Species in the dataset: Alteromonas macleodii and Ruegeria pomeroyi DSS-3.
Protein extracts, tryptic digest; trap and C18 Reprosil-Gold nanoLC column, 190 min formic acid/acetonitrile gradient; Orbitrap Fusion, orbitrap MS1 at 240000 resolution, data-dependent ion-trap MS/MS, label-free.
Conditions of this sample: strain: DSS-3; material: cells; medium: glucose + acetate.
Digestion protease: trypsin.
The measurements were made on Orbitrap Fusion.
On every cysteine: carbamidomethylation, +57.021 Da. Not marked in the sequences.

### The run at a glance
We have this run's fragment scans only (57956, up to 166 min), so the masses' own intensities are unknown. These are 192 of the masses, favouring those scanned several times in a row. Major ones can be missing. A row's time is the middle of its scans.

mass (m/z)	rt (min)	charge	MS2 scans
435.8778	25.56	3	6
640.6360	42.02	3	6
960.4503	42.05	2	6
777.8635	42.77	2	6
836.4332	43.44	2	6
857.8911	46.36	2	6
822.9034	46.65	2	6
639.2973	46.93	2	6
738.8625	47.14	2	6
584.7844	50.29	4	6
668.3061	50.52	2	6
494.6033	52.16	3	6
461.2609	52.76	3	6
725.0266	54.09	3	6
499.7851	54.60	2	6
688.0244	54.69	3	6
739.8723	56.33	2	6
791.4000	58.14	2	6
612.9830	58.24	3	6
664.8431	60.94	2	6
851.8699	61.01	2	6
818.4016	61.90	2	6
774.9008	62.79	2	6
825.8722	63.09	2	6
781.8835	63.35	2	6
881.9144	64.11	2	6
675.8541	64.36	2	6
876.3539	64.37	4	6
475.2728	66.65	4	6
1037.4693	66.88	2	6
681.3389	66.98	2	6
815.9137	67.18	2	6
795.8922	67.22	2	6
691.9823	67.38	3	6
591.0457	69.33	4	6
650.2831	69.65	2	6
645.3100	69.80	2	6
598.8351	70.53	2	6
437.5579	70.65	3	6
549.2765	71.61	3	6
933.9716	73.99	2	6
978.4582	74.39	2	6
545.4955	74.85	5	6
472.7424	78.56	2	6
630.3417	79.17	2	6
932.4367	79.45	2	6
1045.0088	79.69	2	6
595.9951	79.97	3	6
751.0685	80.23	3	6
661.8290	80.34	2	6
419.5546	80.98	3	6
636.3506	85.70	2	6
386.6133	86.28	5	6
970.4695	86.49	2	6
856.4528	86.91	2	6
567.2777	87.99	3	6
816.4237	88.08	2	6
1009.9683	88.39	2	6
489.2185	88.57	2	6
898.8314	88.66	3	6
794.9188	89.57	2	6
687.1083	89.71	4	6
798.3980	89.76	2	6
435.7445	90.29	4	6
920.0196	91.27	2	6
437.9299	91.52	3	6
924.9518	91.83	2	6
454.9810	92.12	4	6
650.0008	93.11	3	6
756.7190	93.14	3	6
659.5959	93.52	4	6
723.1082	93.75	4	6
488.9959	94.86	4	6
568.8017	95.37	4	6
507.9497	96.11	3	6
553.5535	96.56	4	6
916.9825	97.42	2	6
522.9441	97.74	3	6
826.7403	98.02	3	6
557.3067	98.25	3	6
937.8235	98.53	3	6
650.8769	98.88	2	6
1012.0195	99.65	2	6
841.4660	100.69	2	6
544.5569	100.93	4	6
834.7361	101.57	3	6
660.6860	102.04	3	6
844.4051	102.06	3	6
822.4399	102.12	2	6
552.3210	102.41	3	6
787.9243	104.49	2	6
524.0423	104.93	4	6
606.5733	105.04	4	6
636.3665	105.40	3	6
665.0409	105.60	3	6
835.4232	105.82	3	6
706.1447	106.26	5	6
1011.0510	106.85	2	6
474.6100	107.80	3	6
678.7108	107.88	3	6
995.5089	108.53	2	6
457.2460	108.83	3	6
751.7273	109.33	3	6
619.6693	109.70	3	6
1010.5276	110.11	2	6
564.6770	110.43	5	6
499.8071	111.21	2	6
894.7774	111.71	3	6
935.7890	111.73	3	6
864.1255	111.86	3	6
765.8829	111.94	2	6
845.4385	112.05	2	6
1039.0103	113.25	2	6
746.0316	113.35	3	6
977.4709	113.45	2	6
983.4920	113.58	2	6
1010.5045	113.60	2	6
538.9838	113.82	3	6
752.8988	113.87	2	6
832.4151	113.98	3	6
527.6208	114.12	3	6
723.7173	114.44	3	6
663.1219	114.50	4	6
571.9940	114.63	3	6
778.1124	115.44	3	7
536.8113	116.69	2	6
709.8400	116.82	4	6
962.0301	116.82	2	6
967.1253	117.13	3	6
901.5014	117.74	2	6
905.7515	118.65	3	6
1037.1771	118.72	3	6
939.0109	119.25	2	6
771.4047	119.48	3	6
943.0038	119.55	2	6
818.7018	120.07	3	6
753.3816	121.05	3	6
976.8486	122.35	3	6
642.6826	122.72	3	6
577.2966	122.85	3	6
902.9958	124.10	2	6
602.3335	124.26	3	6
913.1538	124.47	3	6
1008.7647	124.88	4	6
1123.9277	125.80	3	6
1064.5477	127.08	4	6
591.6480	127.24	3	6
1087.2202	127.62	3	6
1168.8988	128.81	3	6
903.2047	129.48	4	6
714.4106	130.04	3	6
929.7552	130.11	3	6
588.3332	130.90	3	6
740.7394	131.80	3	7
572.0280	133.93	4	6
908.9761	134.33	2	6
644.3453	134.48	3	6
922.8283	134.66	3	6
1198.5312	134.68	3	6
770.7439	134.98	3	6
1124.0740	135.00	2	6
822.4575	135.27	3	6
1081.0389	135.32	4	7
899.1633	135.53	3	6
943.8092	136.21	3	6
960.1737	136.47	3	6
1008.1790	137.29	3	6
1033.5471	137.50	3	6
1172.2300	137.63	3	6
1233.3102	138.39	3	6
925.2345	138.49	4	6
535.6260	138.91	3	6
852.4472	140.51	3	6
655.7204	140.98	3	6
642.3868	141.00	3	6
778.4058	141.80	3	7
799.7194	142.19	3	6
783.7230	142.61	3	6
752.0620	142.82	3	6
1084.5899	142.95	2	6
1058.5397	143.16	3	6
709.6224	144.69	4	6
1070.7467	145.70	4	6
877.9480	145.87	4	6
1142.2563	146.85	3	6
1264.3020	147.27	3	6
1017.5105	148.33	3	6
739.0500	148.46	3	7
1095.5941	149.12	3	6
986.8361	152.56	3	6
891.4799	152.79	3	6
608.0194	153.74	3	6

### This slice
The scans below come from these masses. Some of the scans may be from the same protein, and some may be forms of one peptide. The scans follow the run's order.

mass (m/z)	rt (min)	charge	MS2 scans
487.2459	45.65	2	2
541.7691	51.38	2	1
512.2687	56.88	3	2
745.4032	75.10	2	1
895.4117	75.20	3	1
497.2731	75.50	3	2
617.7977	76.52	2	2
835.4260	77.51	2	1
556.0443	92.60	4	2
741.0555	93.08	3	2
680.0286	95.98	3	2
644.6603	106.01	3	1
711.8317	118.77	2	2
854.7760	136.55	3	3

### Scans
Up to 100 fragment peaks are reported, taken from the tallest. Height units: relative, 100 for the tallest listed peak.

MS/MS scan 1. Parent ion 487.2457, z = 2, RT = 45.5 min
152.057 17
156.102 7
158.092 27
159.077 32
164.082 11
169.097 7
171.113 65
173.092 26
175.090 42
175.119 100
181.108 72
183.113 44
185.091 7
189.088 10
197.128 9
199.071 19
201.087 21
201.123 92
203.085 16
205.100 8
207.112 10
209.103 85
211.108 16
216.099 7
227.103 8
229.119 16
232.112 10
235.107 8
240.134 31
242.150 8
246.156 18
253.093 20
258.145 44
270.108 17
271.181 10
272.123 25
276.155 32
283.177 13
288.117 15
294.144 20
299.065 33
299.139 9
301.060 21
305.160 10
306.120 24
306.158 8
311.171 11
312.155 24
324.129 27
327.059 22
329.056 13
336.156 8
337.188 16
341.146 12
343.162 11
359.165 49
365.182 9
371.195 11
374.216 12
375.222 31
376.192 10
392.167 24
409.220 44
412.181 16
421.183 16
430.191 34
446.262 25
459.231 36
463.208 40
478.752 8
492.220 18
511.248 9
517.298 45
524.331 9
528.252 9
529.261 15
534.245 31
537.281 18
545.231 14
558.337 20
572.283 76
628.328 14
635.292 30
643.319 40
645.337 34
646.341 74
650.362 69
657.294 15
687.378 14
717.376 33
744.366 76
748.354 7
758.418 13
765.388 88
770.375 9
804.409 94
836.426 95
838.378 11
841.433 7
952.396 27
Peptide call: HADLSQFR
ID confidence: 0.99
Matched peaks: 158.092 = y1-NH3, 175.119 = y1, 181.108 = a2, 209.103 = b2, 305.160 = y2-NH3, 306.120 = b3-H2O, 324.129 = b3, 537.281 = y4, 650.362 = y5, 765.388 = y6, 836.426 = y7

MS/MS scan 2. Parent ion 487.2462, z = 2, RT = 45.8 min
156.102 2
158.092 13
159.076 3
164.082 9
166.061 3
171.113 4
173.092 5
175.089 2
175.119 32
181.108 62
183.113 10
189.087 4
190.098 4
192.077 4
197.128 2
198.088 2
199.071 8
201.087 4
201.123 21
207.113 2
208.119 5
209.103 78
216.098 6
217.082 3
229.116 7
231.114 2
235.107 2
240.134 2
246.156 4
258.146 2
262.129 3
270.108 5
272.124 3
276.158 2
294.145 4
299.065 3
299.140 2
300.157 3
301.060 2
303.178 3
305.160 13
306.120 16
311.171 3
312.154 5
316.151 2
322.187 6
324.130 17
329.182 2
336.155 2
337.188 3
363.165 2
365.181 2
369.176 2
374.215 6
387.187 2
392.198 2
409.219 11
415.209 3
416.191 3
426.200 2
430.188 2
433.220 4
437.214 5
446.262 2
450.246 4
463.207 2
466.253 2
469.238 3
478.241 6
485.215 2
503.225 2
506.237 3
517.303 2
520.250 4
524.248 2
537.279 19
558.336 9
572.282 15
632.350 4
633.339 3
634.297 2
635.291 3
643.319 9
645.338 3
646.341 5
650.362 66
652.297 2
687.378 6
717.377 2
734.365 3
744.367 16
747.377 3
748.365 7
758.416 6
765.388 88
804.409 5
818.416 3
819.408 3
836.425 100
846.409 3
Same precursor as scan 1 and at about the same time. Shared peaks include scan 1's b2, b3, y1, y4, y5, y6 and y7.
Peptide call: HADLSQFR
ID confidence: 0.99
Matched peaks: 158.092 = y1-NH3, 175.119 = y1, 181.108 = a2, 183.113 = int(LS-H2O), 198.088 = int(SQ-H2O), 201.123 = int(LS), 209.103 = b2, 216.098 = int(SQ), 229.116 = int(DL), 300.157 = int(ADL), 305.160 = y2-NH3, 306.120 = b3-H2O, 311.171 = int(LSQ-H2O), 316.151 = int(DLS), 322.187 = y2, 324.130 = b3, 329.182 = int(LSQ), 363.165 = int(SQF), 387.187 = int(ADLS), 409.219 = a4, 433.220 = y3-NH3, 437.214 = b4, 450.246 = y3, 478.241 = parent-H2O^2, 506.237 = b5-H2O, 520.250 = y4-NH3, 524.248 = b5, 537.279 = y4, 632.350 = y5-H2O, 633.339 = y5-NH3, 634.297 = b6-H2O, 650.362 = y5, 747.377 = y6-H2O, 748.365 = y6-NH3, 765.388 = y6, 818.416 = y7-H2O, 836.425 = y7

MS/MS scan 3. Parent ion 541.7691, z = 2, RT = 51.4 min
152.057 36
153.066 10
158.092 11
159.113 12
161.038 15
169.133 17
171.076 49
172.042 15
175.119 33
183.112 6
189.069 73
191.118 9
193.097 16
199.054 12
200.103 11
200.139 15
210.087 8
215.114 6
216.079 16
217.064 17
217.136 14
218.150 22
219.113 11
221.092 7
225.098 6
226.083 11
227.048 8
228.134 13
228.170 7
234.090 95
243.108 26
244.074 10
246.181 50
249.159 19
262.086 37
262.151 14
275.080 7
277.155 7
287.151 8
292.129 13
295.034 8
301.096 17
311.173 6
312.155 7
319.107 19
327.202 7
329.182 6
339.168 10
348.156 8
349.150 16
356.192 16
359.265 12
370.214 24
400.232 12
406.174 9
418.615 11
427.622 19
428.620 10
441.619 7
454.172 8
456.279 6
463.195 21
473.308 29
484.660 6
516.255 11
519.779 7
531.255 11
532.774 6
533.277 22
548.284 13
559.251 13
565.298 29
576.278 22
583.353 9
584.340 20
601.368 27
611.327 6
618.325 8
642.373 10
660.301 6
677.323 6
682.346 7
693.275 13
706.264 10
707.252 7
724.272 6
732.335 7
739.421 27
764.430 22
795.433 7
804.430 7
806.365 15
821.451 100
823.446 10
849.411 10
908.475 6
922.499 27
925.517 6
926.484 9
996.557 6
Peptide call: CTGYQNIVK
ID confidence: 0.99
Matched peaks: 228.170 = y2-H2O, 234.090 = a2, 244.074 = b2-H2O, 246.181 = y2, 262.086 = b2, 301.096 = b3-H2O, 319.107 = b3, 327.202 = int(NIV), 349.150 = int(GYQ), 356.192 = int(QNI), 359.265 = y3, 406.174 = int(YQN), 456.279 = y4-NH3, 463.195 = int(GYQN), 473.308 = y4, 584.340 = y5-NH3, 601.368 = y5, 706.264 = b6-H2O, 707.252 = b6-NH3, 724.272 = b6, 764.430 = y6, 804.430 = y7-NH3, 821.451 = y7, 922.499 = y8

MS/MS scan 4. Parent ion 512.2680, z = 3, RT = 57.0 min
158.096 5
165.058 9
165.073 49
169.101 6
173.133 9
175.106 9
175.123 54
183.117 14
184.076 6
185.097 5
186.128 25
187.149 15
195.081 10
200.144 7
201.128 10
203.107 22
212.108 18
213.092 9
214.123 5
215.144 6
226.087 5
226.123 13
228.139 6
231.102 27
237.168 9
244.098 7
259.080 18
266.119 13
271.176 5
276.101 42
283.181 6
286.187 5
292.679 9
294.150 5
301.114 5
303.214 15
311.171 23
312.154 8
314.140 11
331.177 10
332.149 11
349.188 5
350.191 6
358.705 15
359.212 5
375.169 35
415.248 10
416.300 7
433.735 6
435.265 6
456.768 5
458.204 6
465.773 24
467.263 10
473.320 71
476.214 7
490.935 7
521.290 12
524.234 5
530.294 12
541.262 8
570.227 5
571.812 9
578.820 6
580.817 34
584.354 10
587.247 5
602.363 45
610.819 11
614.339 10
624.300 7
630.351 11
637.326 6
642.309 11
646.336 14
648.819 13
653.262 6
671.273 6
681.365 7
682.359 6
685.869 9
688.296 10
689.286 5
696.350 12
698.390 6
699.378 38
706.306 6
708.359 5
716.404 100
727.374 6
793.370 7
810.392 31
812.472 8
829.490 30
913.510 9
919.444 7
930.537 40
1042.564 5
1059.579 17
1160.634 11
Peptide call: M[Oxidation]QVTETLNEGLKR
ID confidence: 0.99
Matched peaks: 276.101 = b2, 286.187 = y2-NH3, 292.679 = y5-H2O^2, 301.114 = int(NEG), 303.214 = y2, 311.171 = b3-CH4SO, 350.191 = y6-NH3^2, 358.705 = y6^2, 375.169 = b3, 415.248 = y7^2, 416.300 = y3, 456.768 = y8-H2O^2, 458.204 = b4-H2O, 465.773 = y8^2, 473.320 = y4, 476.214 = b4, 490.935 = parent-CH4SO^3, 521.290 = y9-H2O^2, 530.294 = y9^2, 541.262 = b5-CH4SO, 571.812 = y10-H2O^2, 580.817 = y10^2, 584.354 = y5-H2O, 587.247 = b5-H2O, 602.363 = y5, 630.351 = y11^2, 642.309 = b6-CH4SO, 685.869 = y12-NH3^2, 688.296 = b6-H2O, 689.286 = b6-NH3, 698.390 = y6-H2O, 699.378 = y6-NH3, 706.306 = b6, 716.404 = y6, 829.490 = y7, 913.510 = y8-NH3, 930.537 = y8, 1059.579 = y9, 1160.634 = y10

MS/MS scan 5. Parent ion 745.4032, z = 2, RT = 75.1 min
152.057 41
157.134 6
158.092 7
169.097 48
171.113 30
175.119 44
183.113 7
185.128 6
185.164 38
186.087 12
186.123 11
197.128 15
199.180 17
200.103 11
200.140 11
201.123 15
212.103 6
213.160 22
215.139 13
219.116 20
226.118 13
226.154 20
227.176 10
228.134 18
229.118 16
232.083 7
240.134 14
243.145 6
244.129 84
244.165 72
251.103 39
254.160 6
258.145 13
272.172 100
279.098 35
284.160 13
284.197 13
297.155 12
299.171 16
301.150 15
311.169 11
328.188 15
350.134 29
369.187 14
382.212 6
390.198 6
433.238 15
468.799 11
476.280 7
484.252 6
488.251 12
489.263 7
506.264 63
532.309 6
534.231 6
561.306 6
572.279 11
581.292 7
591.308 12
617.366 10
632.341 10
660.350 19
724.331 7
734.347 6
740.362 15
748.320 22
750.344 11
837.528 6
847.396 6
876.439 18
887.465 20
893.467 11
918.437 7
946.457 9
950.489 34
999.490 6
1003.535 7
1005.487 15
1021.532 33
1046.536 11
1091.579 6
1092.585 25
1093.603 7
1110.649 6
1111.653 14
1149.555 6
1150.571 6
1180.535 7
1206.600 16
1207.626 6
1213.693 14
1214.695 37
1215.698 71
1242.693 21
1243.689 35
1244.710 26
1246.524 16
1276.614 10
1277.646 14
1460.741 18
Peptide call: GILNAAGFEKVNEK
ID confidence: 0.90
Matched peaks: 171.113 = b2, 258.145 = y2-H2O, 284.197 = b3, 390.198 = y3, 489.263 = y4, 617.366 = y5, 660.350 = y12^2, 876.439 = y7-NH3, 893.467 = y7, 950.489 = y8, 1003.535 = y9-H2O, 1021.532 = y9, 1092.585 = y10, 1206.600 = y11

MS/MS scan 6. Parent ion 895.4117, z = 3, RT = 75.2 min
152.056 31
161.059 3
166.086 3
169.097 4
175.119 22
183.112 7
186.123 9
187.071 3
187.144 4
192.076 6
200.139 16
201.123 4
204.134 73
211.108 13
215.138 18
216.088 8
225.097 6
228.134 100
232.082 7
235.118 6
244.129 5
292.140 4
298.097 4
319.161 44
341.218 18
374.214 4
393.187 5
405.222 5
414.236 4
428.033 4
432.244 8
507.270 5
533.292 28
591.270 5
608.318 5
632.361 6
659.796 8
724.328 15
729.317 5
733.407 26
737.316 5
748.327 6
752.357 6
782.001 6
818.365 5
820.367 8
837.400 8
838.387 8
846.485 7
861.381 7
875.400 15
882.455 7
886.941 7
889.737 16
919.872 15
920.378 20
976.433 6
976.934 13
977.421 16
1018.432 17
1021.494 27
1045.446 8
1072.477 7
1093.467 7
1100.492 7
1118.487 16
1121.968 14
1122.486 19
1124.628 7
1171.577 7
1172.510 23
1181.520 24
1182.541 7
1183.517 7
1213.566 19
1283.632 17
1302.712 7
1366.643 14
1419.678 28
Peptide call: LNITGPHIGCDTSHCGACTVTIDGK
ID confidence: 0.99
Matched peaks: 183.112 = int(TV-H2O), 186.123 = y2-H2O, 187.144 = int(IT-CO), 200.139 = a2, 201.123 = int(TV), 204.134 = y2, 211.108 = b2-NH3, 215.138 = int(IT), 225.097 = int(SH), 228.134 = b2, 235.118 = int(PH), 292.140 = int(GPH), 298.097 = int(HC), 319.161 = y3, 341.218 = b3, 393.187 = int(TGPH), 405.222 = int(GPHI), 414.236 = y4-H2O, 432.244 = y4, 533.292 = y5, 591.270 = y11^2, 632.361 = y6, 659.796 = y12^2, 733.407 = b7, 752.357 = b14^2, 846.485 = b8, 889.737 = parent-NH3^3, 919.872 = y17^2, 920.378 = y17^2 M+1, 1018.432 = b19-NH3^2, 1021.494 = y10, 1093.467 = y20^2, 1118.487 = b21-NH3^2, 1121.968 = y21^2, 1172.510 = y22^2, 1181.520 = y11, 1183.517 = b22^2, 1366.643 = b13

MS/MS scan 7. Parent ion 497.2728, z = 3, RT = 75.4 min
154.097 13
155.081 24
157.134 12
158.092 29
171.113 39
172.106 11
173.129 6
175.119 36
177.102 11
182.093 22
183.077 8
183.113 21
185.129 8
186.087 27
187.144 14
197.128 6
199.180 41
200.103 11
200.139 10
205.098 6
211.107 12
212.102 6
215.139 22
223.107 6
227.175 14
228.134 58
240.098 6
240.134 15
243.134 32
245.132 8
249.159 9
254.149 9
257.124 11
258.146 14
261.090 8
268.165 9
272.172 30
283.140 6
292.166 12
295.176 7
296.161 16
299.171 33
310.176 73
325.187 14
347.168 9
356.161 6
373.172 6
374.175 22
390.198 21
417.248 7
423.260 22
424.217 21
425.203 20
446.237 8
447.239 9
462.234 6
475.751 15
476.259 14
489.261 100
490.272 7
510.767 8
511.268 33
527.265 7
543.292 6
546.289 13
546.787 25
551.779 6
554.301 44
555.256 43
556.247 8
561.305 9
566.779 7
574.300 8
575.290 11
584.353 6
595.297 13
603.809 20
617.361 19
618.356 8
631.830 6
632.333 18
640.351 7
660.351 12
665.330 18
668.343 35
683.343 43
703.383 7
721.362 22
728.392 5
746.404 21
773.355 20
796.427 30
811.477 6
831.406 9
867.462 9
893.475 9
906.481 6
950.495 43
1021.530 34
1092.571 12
The same neutral mass as scan 5, at another charge and at about the same time. Recurring here: scan 5's y3, y4, y5, y7, y8, y9, y10 and y12^2.
Peptide call: GILNAAGFEKVNEK
ID confidence: 0.99
Matched peaks: 171.113 = b2, 257.124 = int(NAA), 258.146 = y2-H2O, 299.171 = int(LNA), 373.172 = y3-NH3, 390.198 = y3, 447.239 = y7^2, 462.234 = int(GFEK), 475.751 = y8^2, 489.261 = y4, 511.268 = y9^2, 546.787 = y10^2, 595.297 = y11-NH3^2, 603.809 = y11^2, 617.361 = y5, 660.351 = y12^2, 728.392 = y6-H2O, 746.404 = y6, 893.475 = y7, 950.495 = y8, 1021.530 = y9, 1092.571 = y10
Further peaks fit a co-eluting peptide: QALEMLYK/2 at m/z 498.27, with 200.103 = b2, 310.176 = y2, 423.260 = y3, 554.301 = y4, 683.343 = y5, 796.427 = y6, 867.462 = y7

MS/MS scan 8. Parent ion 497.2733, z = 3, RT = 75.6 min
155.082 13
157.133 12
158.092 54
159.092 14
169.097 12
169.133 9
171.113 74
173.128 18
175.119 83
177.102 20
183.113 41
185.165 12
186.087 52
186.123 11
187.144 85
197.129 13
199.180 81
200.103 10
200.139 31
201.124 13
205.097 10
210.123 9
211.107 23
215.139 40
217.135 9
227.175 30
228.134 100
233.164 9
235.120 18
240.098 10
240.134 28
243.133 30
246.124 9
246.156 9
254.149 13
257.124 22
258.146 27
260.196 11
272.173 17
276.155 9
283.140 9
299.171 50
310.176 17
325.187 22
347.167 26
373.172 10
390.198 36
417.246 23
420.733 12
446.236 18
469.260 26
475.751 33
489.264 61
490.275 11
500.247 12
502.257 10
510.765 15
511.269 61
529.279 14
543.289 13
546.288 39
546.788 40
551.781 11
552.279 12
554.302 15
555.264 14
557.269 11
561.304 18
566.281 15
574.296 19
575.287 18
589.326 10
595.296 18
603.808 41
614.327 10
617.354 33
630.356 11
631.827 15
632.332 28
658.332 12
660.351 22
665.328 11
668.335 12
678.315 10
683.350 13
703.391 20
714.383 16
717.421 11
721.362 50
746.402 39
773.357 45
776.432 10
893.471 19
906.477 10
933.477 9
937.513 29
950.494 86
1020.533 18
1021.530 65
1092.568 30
Same precursor as scan 7 and at about the same time. The peaks in common include scan 7's y8, y8^2, y9, y9^2, y10, y10^2, y11^2 and y12^2.
Peptide call: GILNAAGFEKVNEK
ID confidence: 0.99
Matched peaks: 171.113 = b2, 200.103 = int(AAG), 257.124 = int(NAA), 258.146 = y2-H2O, 276.155 = y2, 299.171 = int(LNA), 373.172 = y3-NH3, 390.198 = y3, 475.751 = y8^2, 489.264 = y4, 511.269 = y9^2, 546.788 = y10^2, 595.296 = y11-NH3^2, 603.808 = y11^2, 660.351 = y12^2, 746.402 = y6, 893.471 = y7, 950.494 = y8, 1021.530 = y9, 1092.568 = y10

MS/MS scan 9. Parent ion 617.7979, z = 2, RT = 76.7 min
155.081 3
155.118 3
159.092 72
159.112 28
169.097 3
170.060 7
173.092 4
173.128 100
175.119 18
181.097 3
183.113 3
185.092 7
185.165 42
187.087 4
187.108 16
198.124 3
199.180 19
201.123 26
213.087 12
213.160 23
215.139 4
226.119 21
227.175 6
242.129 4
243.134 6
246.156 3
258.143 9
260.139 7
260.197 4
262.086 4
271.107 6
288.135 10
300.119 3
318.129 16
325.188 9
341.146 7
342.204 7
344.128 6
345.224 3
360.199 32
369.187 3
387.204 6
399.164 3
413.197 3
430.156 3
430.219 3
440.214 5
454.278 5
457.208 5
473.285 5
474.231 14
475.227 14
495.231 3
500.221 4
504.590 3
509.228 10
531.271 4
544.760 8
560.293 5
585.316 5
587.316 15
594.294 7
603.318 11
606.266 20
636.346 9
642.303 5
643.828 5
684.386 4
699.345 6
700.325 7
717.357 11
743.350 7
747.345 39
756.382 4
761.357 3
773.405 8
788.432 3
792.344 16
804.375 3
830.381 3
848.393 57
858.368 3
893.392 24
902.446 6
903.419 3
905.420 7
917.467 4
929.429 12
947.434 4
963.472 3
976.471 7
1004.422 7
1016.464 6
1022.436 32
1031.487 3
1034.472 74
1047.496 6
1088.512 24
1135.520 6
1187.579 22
Peptide call: TVWTCLRPDS
ID confidence: 0.99
Matched peaks: 159.092 = immonium W, 173.128 = a2, 183.113 = b2-H2O, 201.123 = b2, 300.119 = y3-H2O, 318.129 = y3, 369.187 = int(RPD), 387.204 = b3, 430.219 = int(CLR), 457.208 = y4-NH3, 474.231 = y4, 509.228 = y8-NH3^2, 531.271 = int(TCLR), 587.316 = y5, 743.350 = b6-H2O, 747.345 = y6, 761.357 = b6, 830.381 = y7-H2O, 848.393 = y7, 917.467 = b7, 1016.464 = y8-H2O, 1034.472 = y8
Further peaks fit a co-eluting peptide: VLETWMDGQR/2 at m/z 617.80, with 175.119 = y1, 213.160 = b2, 342.204 = b3, 360.199 = y3, 475.227 = y4, 606.266 = y5, 792.344 = y6, 893.392 = y7, 1022.436 = y8, 1135.520 = y9

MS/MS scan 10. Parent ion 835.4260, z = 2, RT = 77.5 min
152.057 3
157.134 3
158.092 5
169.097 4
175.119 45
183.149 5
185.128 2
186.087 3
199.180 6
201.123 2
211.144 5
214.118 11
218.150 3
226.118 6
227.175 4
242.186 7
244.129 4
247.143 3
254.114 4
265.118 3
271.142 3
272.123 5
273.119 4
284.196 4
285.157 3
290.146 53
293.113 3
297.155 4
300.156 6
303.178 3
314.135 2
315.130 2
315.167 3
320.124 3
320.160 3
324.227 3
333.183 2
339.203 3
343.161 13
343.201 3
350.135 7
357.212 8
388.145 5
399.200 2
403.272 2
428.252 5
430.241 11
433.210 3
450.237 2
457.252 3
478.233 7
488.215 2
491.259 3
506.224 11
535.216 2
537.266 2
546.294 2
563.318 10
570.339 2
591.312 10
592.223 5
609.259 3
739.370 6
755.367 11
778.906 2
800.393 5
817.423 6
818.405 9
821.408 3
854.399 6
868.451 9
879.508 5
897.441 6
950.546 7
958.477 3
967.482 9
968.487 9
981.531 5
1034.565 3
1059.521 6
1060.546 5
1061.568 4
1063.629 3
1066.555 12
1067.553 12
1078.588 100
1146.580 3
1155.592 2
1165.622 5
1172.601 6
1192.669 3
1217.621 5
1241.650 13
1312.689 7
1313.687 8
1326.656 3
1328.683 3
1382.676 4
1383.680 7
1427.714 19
Peptide call: YEGQEIAGALHVTGPK
ID confidence: 0.90
Matched peaks: 265.118 = a2, 293.113 = b2, 350.135 = b3, 879.508 = y9, 950.546 = y10, 1063.629 = y11, 1192.669 = y12
Further peaks fit a co-eluting peptide: LKDAYPILYTSATGR/2 at m/z 834.95, with 175.119 = y1, 242.186 = b2, 357.212 = b3, 428.252 = b4, 491.259 = y5, 591.312 = b5, 755.367 = y7, 868.451 = y8, 981.531 = y9, 1078.588 = y10, 1241.650 = y11, 1312.689 = y12, 1427.714 = y13

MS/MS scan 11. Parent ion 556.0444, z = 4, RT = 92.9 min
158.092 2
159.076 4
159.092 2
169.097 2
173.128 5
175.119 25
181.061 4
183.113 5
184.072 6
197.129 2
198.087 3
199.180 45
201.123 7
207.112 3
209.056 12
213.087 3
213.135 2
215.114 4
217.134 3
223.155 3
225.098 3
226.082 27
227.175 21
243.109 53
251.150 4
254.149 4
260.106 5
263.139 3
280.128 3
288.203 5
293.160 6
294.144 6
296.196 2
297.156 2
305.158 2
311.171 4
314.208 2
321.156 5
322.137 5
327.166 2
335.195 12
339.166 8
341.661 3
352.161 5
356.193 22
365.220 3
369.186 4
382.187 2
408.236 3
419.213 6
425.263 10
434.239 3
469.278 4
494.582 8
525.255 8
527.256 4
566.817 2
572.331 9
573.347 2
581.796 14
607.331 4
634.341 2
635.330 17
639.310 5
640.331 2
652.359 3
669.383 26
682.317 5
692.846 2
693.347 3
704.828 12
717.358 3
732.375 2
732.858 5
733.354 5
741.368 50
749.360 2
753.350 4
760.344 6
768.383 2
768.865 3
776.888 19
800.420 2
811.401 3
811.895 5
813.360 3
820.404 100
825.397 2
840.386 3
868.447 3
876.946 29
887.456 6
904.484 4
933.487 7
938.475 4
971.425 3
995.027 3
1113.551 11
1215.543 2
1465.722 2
Peptide call: NQILISAPDRPESMPFHIR
ID confidence: 0.99
Matched peaks: 158.092 = y1-NH3, 159.076 = int(SA), 169.097 = int(AP), 173.128 = int(IS-CO), 175.119 = y1, 183.113 = int(IS-H2O), 199.180 = int(IL-CO), 201.123 = int(IS), 213.087 = int(PD), 213.135 = y3^2, 215.114 = a2, 223.155 = int(HI-CO), 225.098 = b2-H2O, 226.082 = b2-NH3, 227.175 = int(IL), 243.109 = b2, 251.150 = int(HI), 288.203 = y2, 296.196 = int(LIS-H2O), 314.208 = int(LIS), 335.195 = y5^2, 339.166 = b3-NH3, 356.193 = b3, 369.186 = int(PDR), 382.187 = int(PFH), 408.236 = y3-NH3, 425.263 = y3, 469.278 = b4, 494.582 = y12^3, 572.331 = y4, 635.330 = y10^2, 682.317 = int(PDRPES), 692.846 = y11^2, 693.347 = y11^2 M+1, 732.858 = y12-NH3^2, 733.354 = y12-NH3^2 M+1, 741.368 = y12^2, 768.383 = b14-NH3^2, 776.888 = b14^2, 800.420 = y6, 811.401 = y14-H2O^2, 811.895 = y14-NH3^2, 820.404 = y14^2, 876.946 = y15^2, 887.456 = y7, 933.487 = y16^2, 1113.551 = y9

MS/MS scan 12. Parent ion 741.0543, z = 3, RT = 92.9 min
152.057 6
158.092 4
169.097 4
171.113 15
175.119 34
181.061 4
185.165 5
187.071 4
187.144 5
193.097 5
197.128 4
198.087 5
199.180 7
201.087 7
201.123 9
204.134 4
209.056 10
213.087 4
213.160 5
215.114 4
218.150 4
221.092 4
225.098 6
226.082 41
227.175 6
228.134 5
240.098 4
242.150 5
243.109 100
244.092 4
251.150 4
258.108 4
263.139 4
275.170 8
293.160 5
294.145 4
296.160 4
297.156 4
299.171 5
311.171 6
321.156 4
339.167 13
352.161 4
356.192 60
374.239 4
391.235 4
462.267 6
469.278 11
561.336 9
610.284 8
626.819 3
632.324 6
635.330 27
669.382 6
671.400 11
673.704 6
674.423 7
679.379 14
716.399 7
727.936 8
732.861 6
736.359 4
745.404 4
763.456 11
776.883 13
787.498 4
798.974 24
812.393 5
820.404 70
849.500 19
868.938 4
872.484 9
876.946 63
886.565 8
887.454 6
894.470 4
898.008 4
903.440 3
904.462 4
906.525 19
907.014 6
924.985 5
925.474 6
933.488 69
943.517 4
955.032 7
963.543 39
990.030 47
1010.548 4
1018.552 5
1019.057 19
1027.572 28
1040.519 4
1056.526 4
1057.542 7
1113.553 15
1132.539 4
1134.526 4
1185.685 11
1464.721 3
Same neutral mass as scan 11, in a different charge state and at about the same time. Shared peaks include that scan's b4, y1, y7, y9, y10^2, y14^2, y15^2 and y16^2.
Peptide call: NQILISAPDRPESMPFHIR
ID confidence: 0.99
Matched peaks: 158.092 = y1-NH3, 169.097 = int(AP), 175.119 = y1, 199.180 = int(IL-CO), 201.123 = int(IS), 213.087 = int(PD), 215.114 = a2, 225.098 = b2-H2O, 226.082 = b2-NH3, 227.175 = int(IL), 242.150 = int(QI), 243.109 = b2, 251.150 = int(HI), 339.167 = b3-NH3, 356.192 = b3, 469.278 = b4, 626.819 = y10-NH3^2, 635.330 = y10^2, 732.861 = y12-NH3^2, 820.404 = y14^2, 876.946 = y15^2, 887.454 = y7, 933.488 = y16^2, 990.030 = y17^2, 1113.553 = y9

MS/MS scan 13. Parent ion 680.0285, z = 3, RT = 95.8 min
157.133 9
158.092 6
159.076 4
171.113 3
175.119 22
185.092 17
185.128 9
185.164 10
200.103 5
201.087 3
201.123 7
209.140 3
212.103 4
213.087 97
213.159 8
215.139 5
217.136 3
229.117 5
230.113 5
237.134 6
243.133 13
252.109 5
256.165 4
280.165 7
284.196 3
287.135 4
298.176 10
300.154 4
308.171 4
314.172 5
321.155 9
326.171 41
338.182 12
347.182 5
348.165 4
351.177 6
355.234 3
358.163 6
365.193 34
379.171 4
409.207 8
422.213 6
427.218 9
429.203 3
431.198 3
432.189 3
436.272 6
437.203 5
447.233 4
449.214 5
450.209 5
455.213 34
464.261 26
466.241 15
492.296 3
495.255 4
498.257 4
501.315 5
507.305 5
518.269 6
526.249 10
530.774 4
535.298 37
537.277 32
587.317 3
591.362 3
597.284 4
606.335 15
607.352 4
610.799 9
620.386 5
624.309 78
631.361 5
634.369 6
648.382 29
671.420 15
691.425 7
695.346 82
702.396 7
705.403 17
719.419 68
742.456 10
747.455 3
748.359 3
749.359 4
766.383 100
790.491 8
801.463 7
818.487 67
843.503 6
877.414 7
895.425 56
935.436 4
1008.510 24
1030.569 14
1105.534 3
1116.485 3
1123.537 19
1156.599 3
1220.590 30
Peptide call: LNHVAIAVPDLEAASAQYR
ID confidence: 0.99
Matched peaks: 157.133 = int(AI-CO), 158.092 = y1-NH3, 159.076 = int(AS), 171.113 = int(VA), 175.119 = y1, 185.092 = int(PD-CO), 185.128 = int(AI), 200.103 = int(AQ), 201.087 = int(EA), 201.123 = int(DL-CO), 209.140 = int(HV-CO), 212.103 = int(AAS-H2O), 213.087 = int(PD), 215.139 = int(LE-CO), 229.117 = int(DL), 230.113 = int(AAS), 237.134 = int(HV), 243.133 = int(LE), 252.109 = int(NH), 256.165 = int(AIA), 287.135 = int(SAQ), 308.171 = int(HVA), 314.172 = int(LEA), 321.155 = y2-NH3, 326.171 = int(PDL), 338.182 = y2, 347.182 = b3-H2O, 348.165 = b3-NH3, 351.177 = int(NHV), 355.234 = int(VAIA), 358.163 = int(DLE), 365.193 = b3, 422.213 = int(NHVA), 447.233 = b4-NH3, 449.214 = y3-NH3, 455.213 = int(PDLE), 464.261 = b4, 466.241 = y3, 507.305 = a5, 518.269 = b5-NH3, 526.249 = int(PDLEA), 535.298 = b5, 537.277 = y4, 597.284 = int(PDLEAA), 610.799 = y11^2, 620.386 = a6, 624.309 = y5, 631.361 = b6-NH3, 648.382 = b6, 691.425 = a7, 695.346 = y6, 702.396 = b7-NH3, 719.419 = b7, 749.359 = y7-NH3, 766.383 = y7, 790.491 = a8, 801.463 = b8-NH3, 818.487 = b8, 877.414 = y8-H2O, 895.425 = y8, 1008.510 = y9, 1030.569 = b10, 1105.534 = y10-H2O, 1123.537 = y10, 1220.590 = y11
Further peaks fit a co-eluting peptide: VLADLEGANADQTAGINIVR/3 at m/z 680.69, with 213.159 = b2, 284.196 = b3, 501.315 = y4, 671.420 = y6, 742.456 = y7, 843.503 = y8

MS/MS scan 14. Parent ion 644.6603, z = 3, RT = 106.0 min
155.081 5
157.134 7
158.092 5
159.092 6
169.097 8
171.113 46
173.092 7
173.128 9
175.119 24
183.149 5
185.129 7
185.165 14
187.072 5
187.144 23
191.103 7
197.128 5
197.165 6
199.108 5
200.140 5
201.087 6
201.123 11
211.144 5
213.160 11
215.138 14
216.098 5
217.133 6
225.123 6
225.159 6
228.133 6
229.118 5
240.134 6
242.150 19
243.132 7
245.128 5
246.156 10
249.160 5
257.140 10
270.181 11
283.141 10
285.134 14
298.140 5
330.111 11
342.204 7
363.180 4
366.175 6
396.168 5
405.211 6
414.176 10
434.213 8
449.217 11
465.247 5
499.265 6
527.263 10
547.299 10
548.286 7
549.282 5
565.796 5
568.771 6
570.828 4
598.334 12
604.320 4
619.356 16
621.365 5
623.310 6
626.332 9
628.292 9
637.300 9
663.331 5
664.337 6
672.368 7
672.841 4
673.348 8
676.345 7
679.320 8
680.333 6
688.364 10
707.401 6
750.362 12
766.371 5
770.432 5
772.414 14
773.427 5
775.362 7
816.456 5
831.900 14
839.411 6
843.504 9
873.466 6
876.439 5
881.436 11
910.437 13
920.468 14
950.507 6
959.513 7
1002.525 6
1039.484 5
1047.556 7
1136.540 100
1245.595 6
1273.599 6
Peptide call: AVVLEFHPEAYEIAGMR
ID confidence: 0.99
Matched peaks: 158.092 = y1-NH3, 171.113 = b2, 175.119 = y1, 242.150 = int(IAG), 270.181 = b3, 298.140 = int(PEA), 342.204 = int(VLE), 363.180 = y3, 396.168 = int(EFH-H2O), 414.176 = int(EFH), 434.213 = y4, 527.263 = int(LEFH), 547.299 = y5, 568.771 = y10^2, 628.292 = y11-H2O^2, 637.300 = y11^2, 676.345 = y6, 775.362 = y13^2, 831.900 = y14^2, 839.411 = y7, 881.436 = y15^2, 910.437 = y8, 1039.484 = y9, 1136.540 = y10, 1273.599 = y11

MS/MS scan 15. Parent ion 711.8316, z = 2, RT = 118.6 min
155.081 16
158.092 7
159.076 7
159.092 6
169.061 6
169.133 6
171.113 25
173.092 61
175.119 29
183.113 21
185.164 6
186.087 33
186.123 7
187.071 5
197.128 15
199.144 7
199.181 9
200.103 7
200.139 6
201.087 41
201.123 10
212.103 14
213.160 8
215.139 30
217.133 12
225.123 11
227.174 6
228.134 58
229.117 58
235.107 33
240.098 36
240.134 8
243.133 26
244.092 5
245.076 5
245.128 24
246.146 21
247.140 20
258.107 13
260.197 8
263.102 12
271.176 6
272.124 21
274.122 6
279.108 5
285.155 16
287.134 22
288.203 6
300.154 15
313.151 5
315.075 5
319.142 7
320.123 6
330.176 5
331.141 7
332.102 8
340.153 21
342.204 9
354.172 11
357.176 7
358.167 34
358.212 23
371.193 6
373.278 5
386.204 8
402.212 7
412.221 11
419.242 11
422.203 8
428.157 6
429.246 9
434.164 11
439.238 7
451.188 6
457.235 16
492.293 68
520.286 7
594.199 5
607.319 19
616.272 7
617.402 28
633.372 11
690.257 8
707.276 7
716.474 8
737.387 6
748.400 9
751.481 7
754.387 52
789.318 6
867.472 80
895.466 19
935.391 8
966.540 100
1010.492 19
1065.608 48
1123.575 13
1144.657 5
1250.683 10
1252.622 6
Peptide call: DFNGCLVELEQV
ID confidence: 0.90
Matched peaks: 228.134 = y2-H2O, 229.117 = y2-NH3, 235.107 = a2, 246.146 = y2, 263.102 = b2, 357.176 = y3-H2O, 358.167 = y3-NH3, 434.164 = b4, 594.199 = b5, 690.257 = b6-NH3, 707.276 = b6, 789.318 = b7-NH3, 935.391 = b8
Further peaks fit a co-eluting peptide: ATGQVVLFDGFLR/2 at m/z 711.89, with 173.092 = b2, 175.119 = y1, 288.203 = y2, 492.293 = y4, 607.319 = y5, 754.387 = y6, 867.472 = y7, 966.540 = y8, 1065.608 = y9, 1250.683 = y11

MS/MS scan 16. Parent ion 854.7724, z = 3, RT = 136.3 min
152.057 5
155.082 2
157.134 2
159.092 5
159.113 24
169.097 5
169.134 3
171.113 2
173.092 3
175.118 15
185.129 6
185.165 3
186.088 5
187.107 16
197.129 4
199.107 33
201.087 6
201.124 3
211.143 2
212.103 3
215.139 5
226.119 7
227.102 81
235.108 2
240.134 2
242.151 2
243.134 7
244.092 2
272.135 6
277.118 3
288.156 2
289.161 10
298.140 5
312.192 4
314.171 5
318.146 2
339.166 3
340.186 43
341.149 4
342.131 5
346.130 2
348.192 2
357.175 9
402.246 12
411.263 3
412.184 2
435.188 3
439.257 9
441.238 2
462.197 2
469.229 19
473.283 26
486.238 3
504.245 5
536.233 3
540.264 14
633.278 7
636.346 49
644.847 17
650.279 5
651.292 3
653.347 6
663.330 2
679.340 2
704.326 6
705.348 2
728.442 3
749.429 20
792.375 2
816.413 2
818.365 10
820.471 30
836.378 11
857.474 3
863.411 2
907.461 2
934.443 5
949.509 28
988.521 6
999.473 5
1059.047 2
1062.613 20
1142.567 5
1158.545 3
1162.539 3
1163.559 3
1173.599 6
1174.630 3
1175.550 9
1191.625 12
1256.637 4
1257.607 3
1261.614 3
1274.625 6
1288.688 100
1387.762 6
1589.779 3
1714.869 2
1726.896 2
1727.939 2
Peptide call: SVTSFEANPELVPEIEALYALNR
ID confidence: 0.99
Matched peaks: 157.134 = int(AL-CO), 159.113 = a2, 169.097 = b2-H2O, 169.134 = int(VP-CO), 173.092 = int(EA-CO), 175.118 = y1, 185.129 = int(AL), 186.088 = int(AN), 187.107 = b2, 197.129 = int(VP), 199.107 = int(PE-CO), 201.087 = int(EA), 201.124 = int(VT), 212.103 = int(NP), 215.139 = int(EL-CO), 227.102 = int(PE), 235.108 = int(SF), 243.134 = int(EL), 272.135 = y2-NH3, 277.118 = int(FE), 288.156 = b3, 289.161 = y2, 314.171 = int(IEA), 340.186 = int(PEL), 348.192 = int(ALY), 357.175 = b4-H2O, 402.246 = y3, 412.184 = int(EANP), 435.188 = int(SFEA), 439.257 = int(PELV), 462.197 = int(FEAN), 469.229 = int(PEIE), 473.283 = y4, 504.245 = b5-H2O, 540.264 = int(PEIEA), 636.346 = y5, 644.847 = y11^2, 651.292 = b6, 653.347 = int(PEIEAL), 704.326 = b7-H2O, 749.429 = y6, 818.365 = b8-H2O, 820.471 = y7, 836.378 = b8, 949.509 = y8, 1175.550 = b11, 1191.625 = y10, 1257.607 = b12-NH3, 1274.625 = b12, 1288.688 = y11, 1387.762 = y12

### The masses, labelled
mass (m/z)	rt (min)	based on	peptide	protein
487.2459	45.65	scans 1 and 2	HADLSQFR	Methyltransferase, FkbM family (Q5LVD5)
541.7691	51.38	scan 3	CTGYQNIVK	coxS-2
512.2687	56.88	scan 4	M[Oxidation]QVTETLNEGLKR	tig
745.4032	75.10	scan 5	GILNAAGFEKVNEK	Methyltransferase, FkbM family (Q5LVD5)
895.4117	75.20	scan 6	LNITGPHIGCDTSHCGACTVTIDGK	coxS-2
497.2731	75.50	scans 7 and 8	GILNAAGFEKVNEK	Methyltransferase, FkbM family (Q5LVD5)
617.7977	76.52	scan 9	TVWTCLRPDS	Methyltransferase, FkbM family (Q5LVD5)
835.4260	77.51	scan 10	YEGQEIAGALHVTGPK	Methyltransferase, FkbM family (Q5LVD5)
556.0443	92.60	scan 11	NQILISAPDRPESMPFHIR	Methyltransferase, FkbM family (Q5LVD5)
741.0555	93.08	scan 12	NQILISAPDRPESMPFHIR	Methyltransferase, FkbM family (Q5LVD5)
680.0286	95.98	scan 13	LNHVAIAVPDLEAASAQYR	methylmalonyl-CoA epimerase (Q5LUX0)
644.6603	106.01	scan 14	AVVLEFHPEAYEIAGMR	Methyltransferase, FkbM family (Q5LVD5)
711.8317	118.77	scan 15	DFNGCLVELEQV	methylmalonyl-CoA epimerase (Q5LUX0)
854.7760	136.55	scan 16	SVTSFEANPELVPEIEALYALNR	Methyltransferase, FkbM family (Q5LVD5)

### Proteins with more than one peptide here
- Scans 1, 2, 5, 7, 8, 9, 10, 11, 12, 14 and 16: 7 peptides of Methyltransferase, FkbM family (SPO0767, Q5LVD5). These scans cover residues 35-50, 75-97, 106-124, 176-200, 204-217 and 221-230 of its 230 residues.
- Scans 3 and 6: 2 peptides of Carbon monoxide dehydrogenase, small subunit (coxS-2, Q5LQT8). These scans cover residues 34-58 and 139-147 of its 164 residues.
- Scans 13 and 15: 2 peptides of methylmalonyl-CoA epimerase (SPO0932, Q5LUX0). These scans cover residues 7-25 and 125-136 of its 136 residues.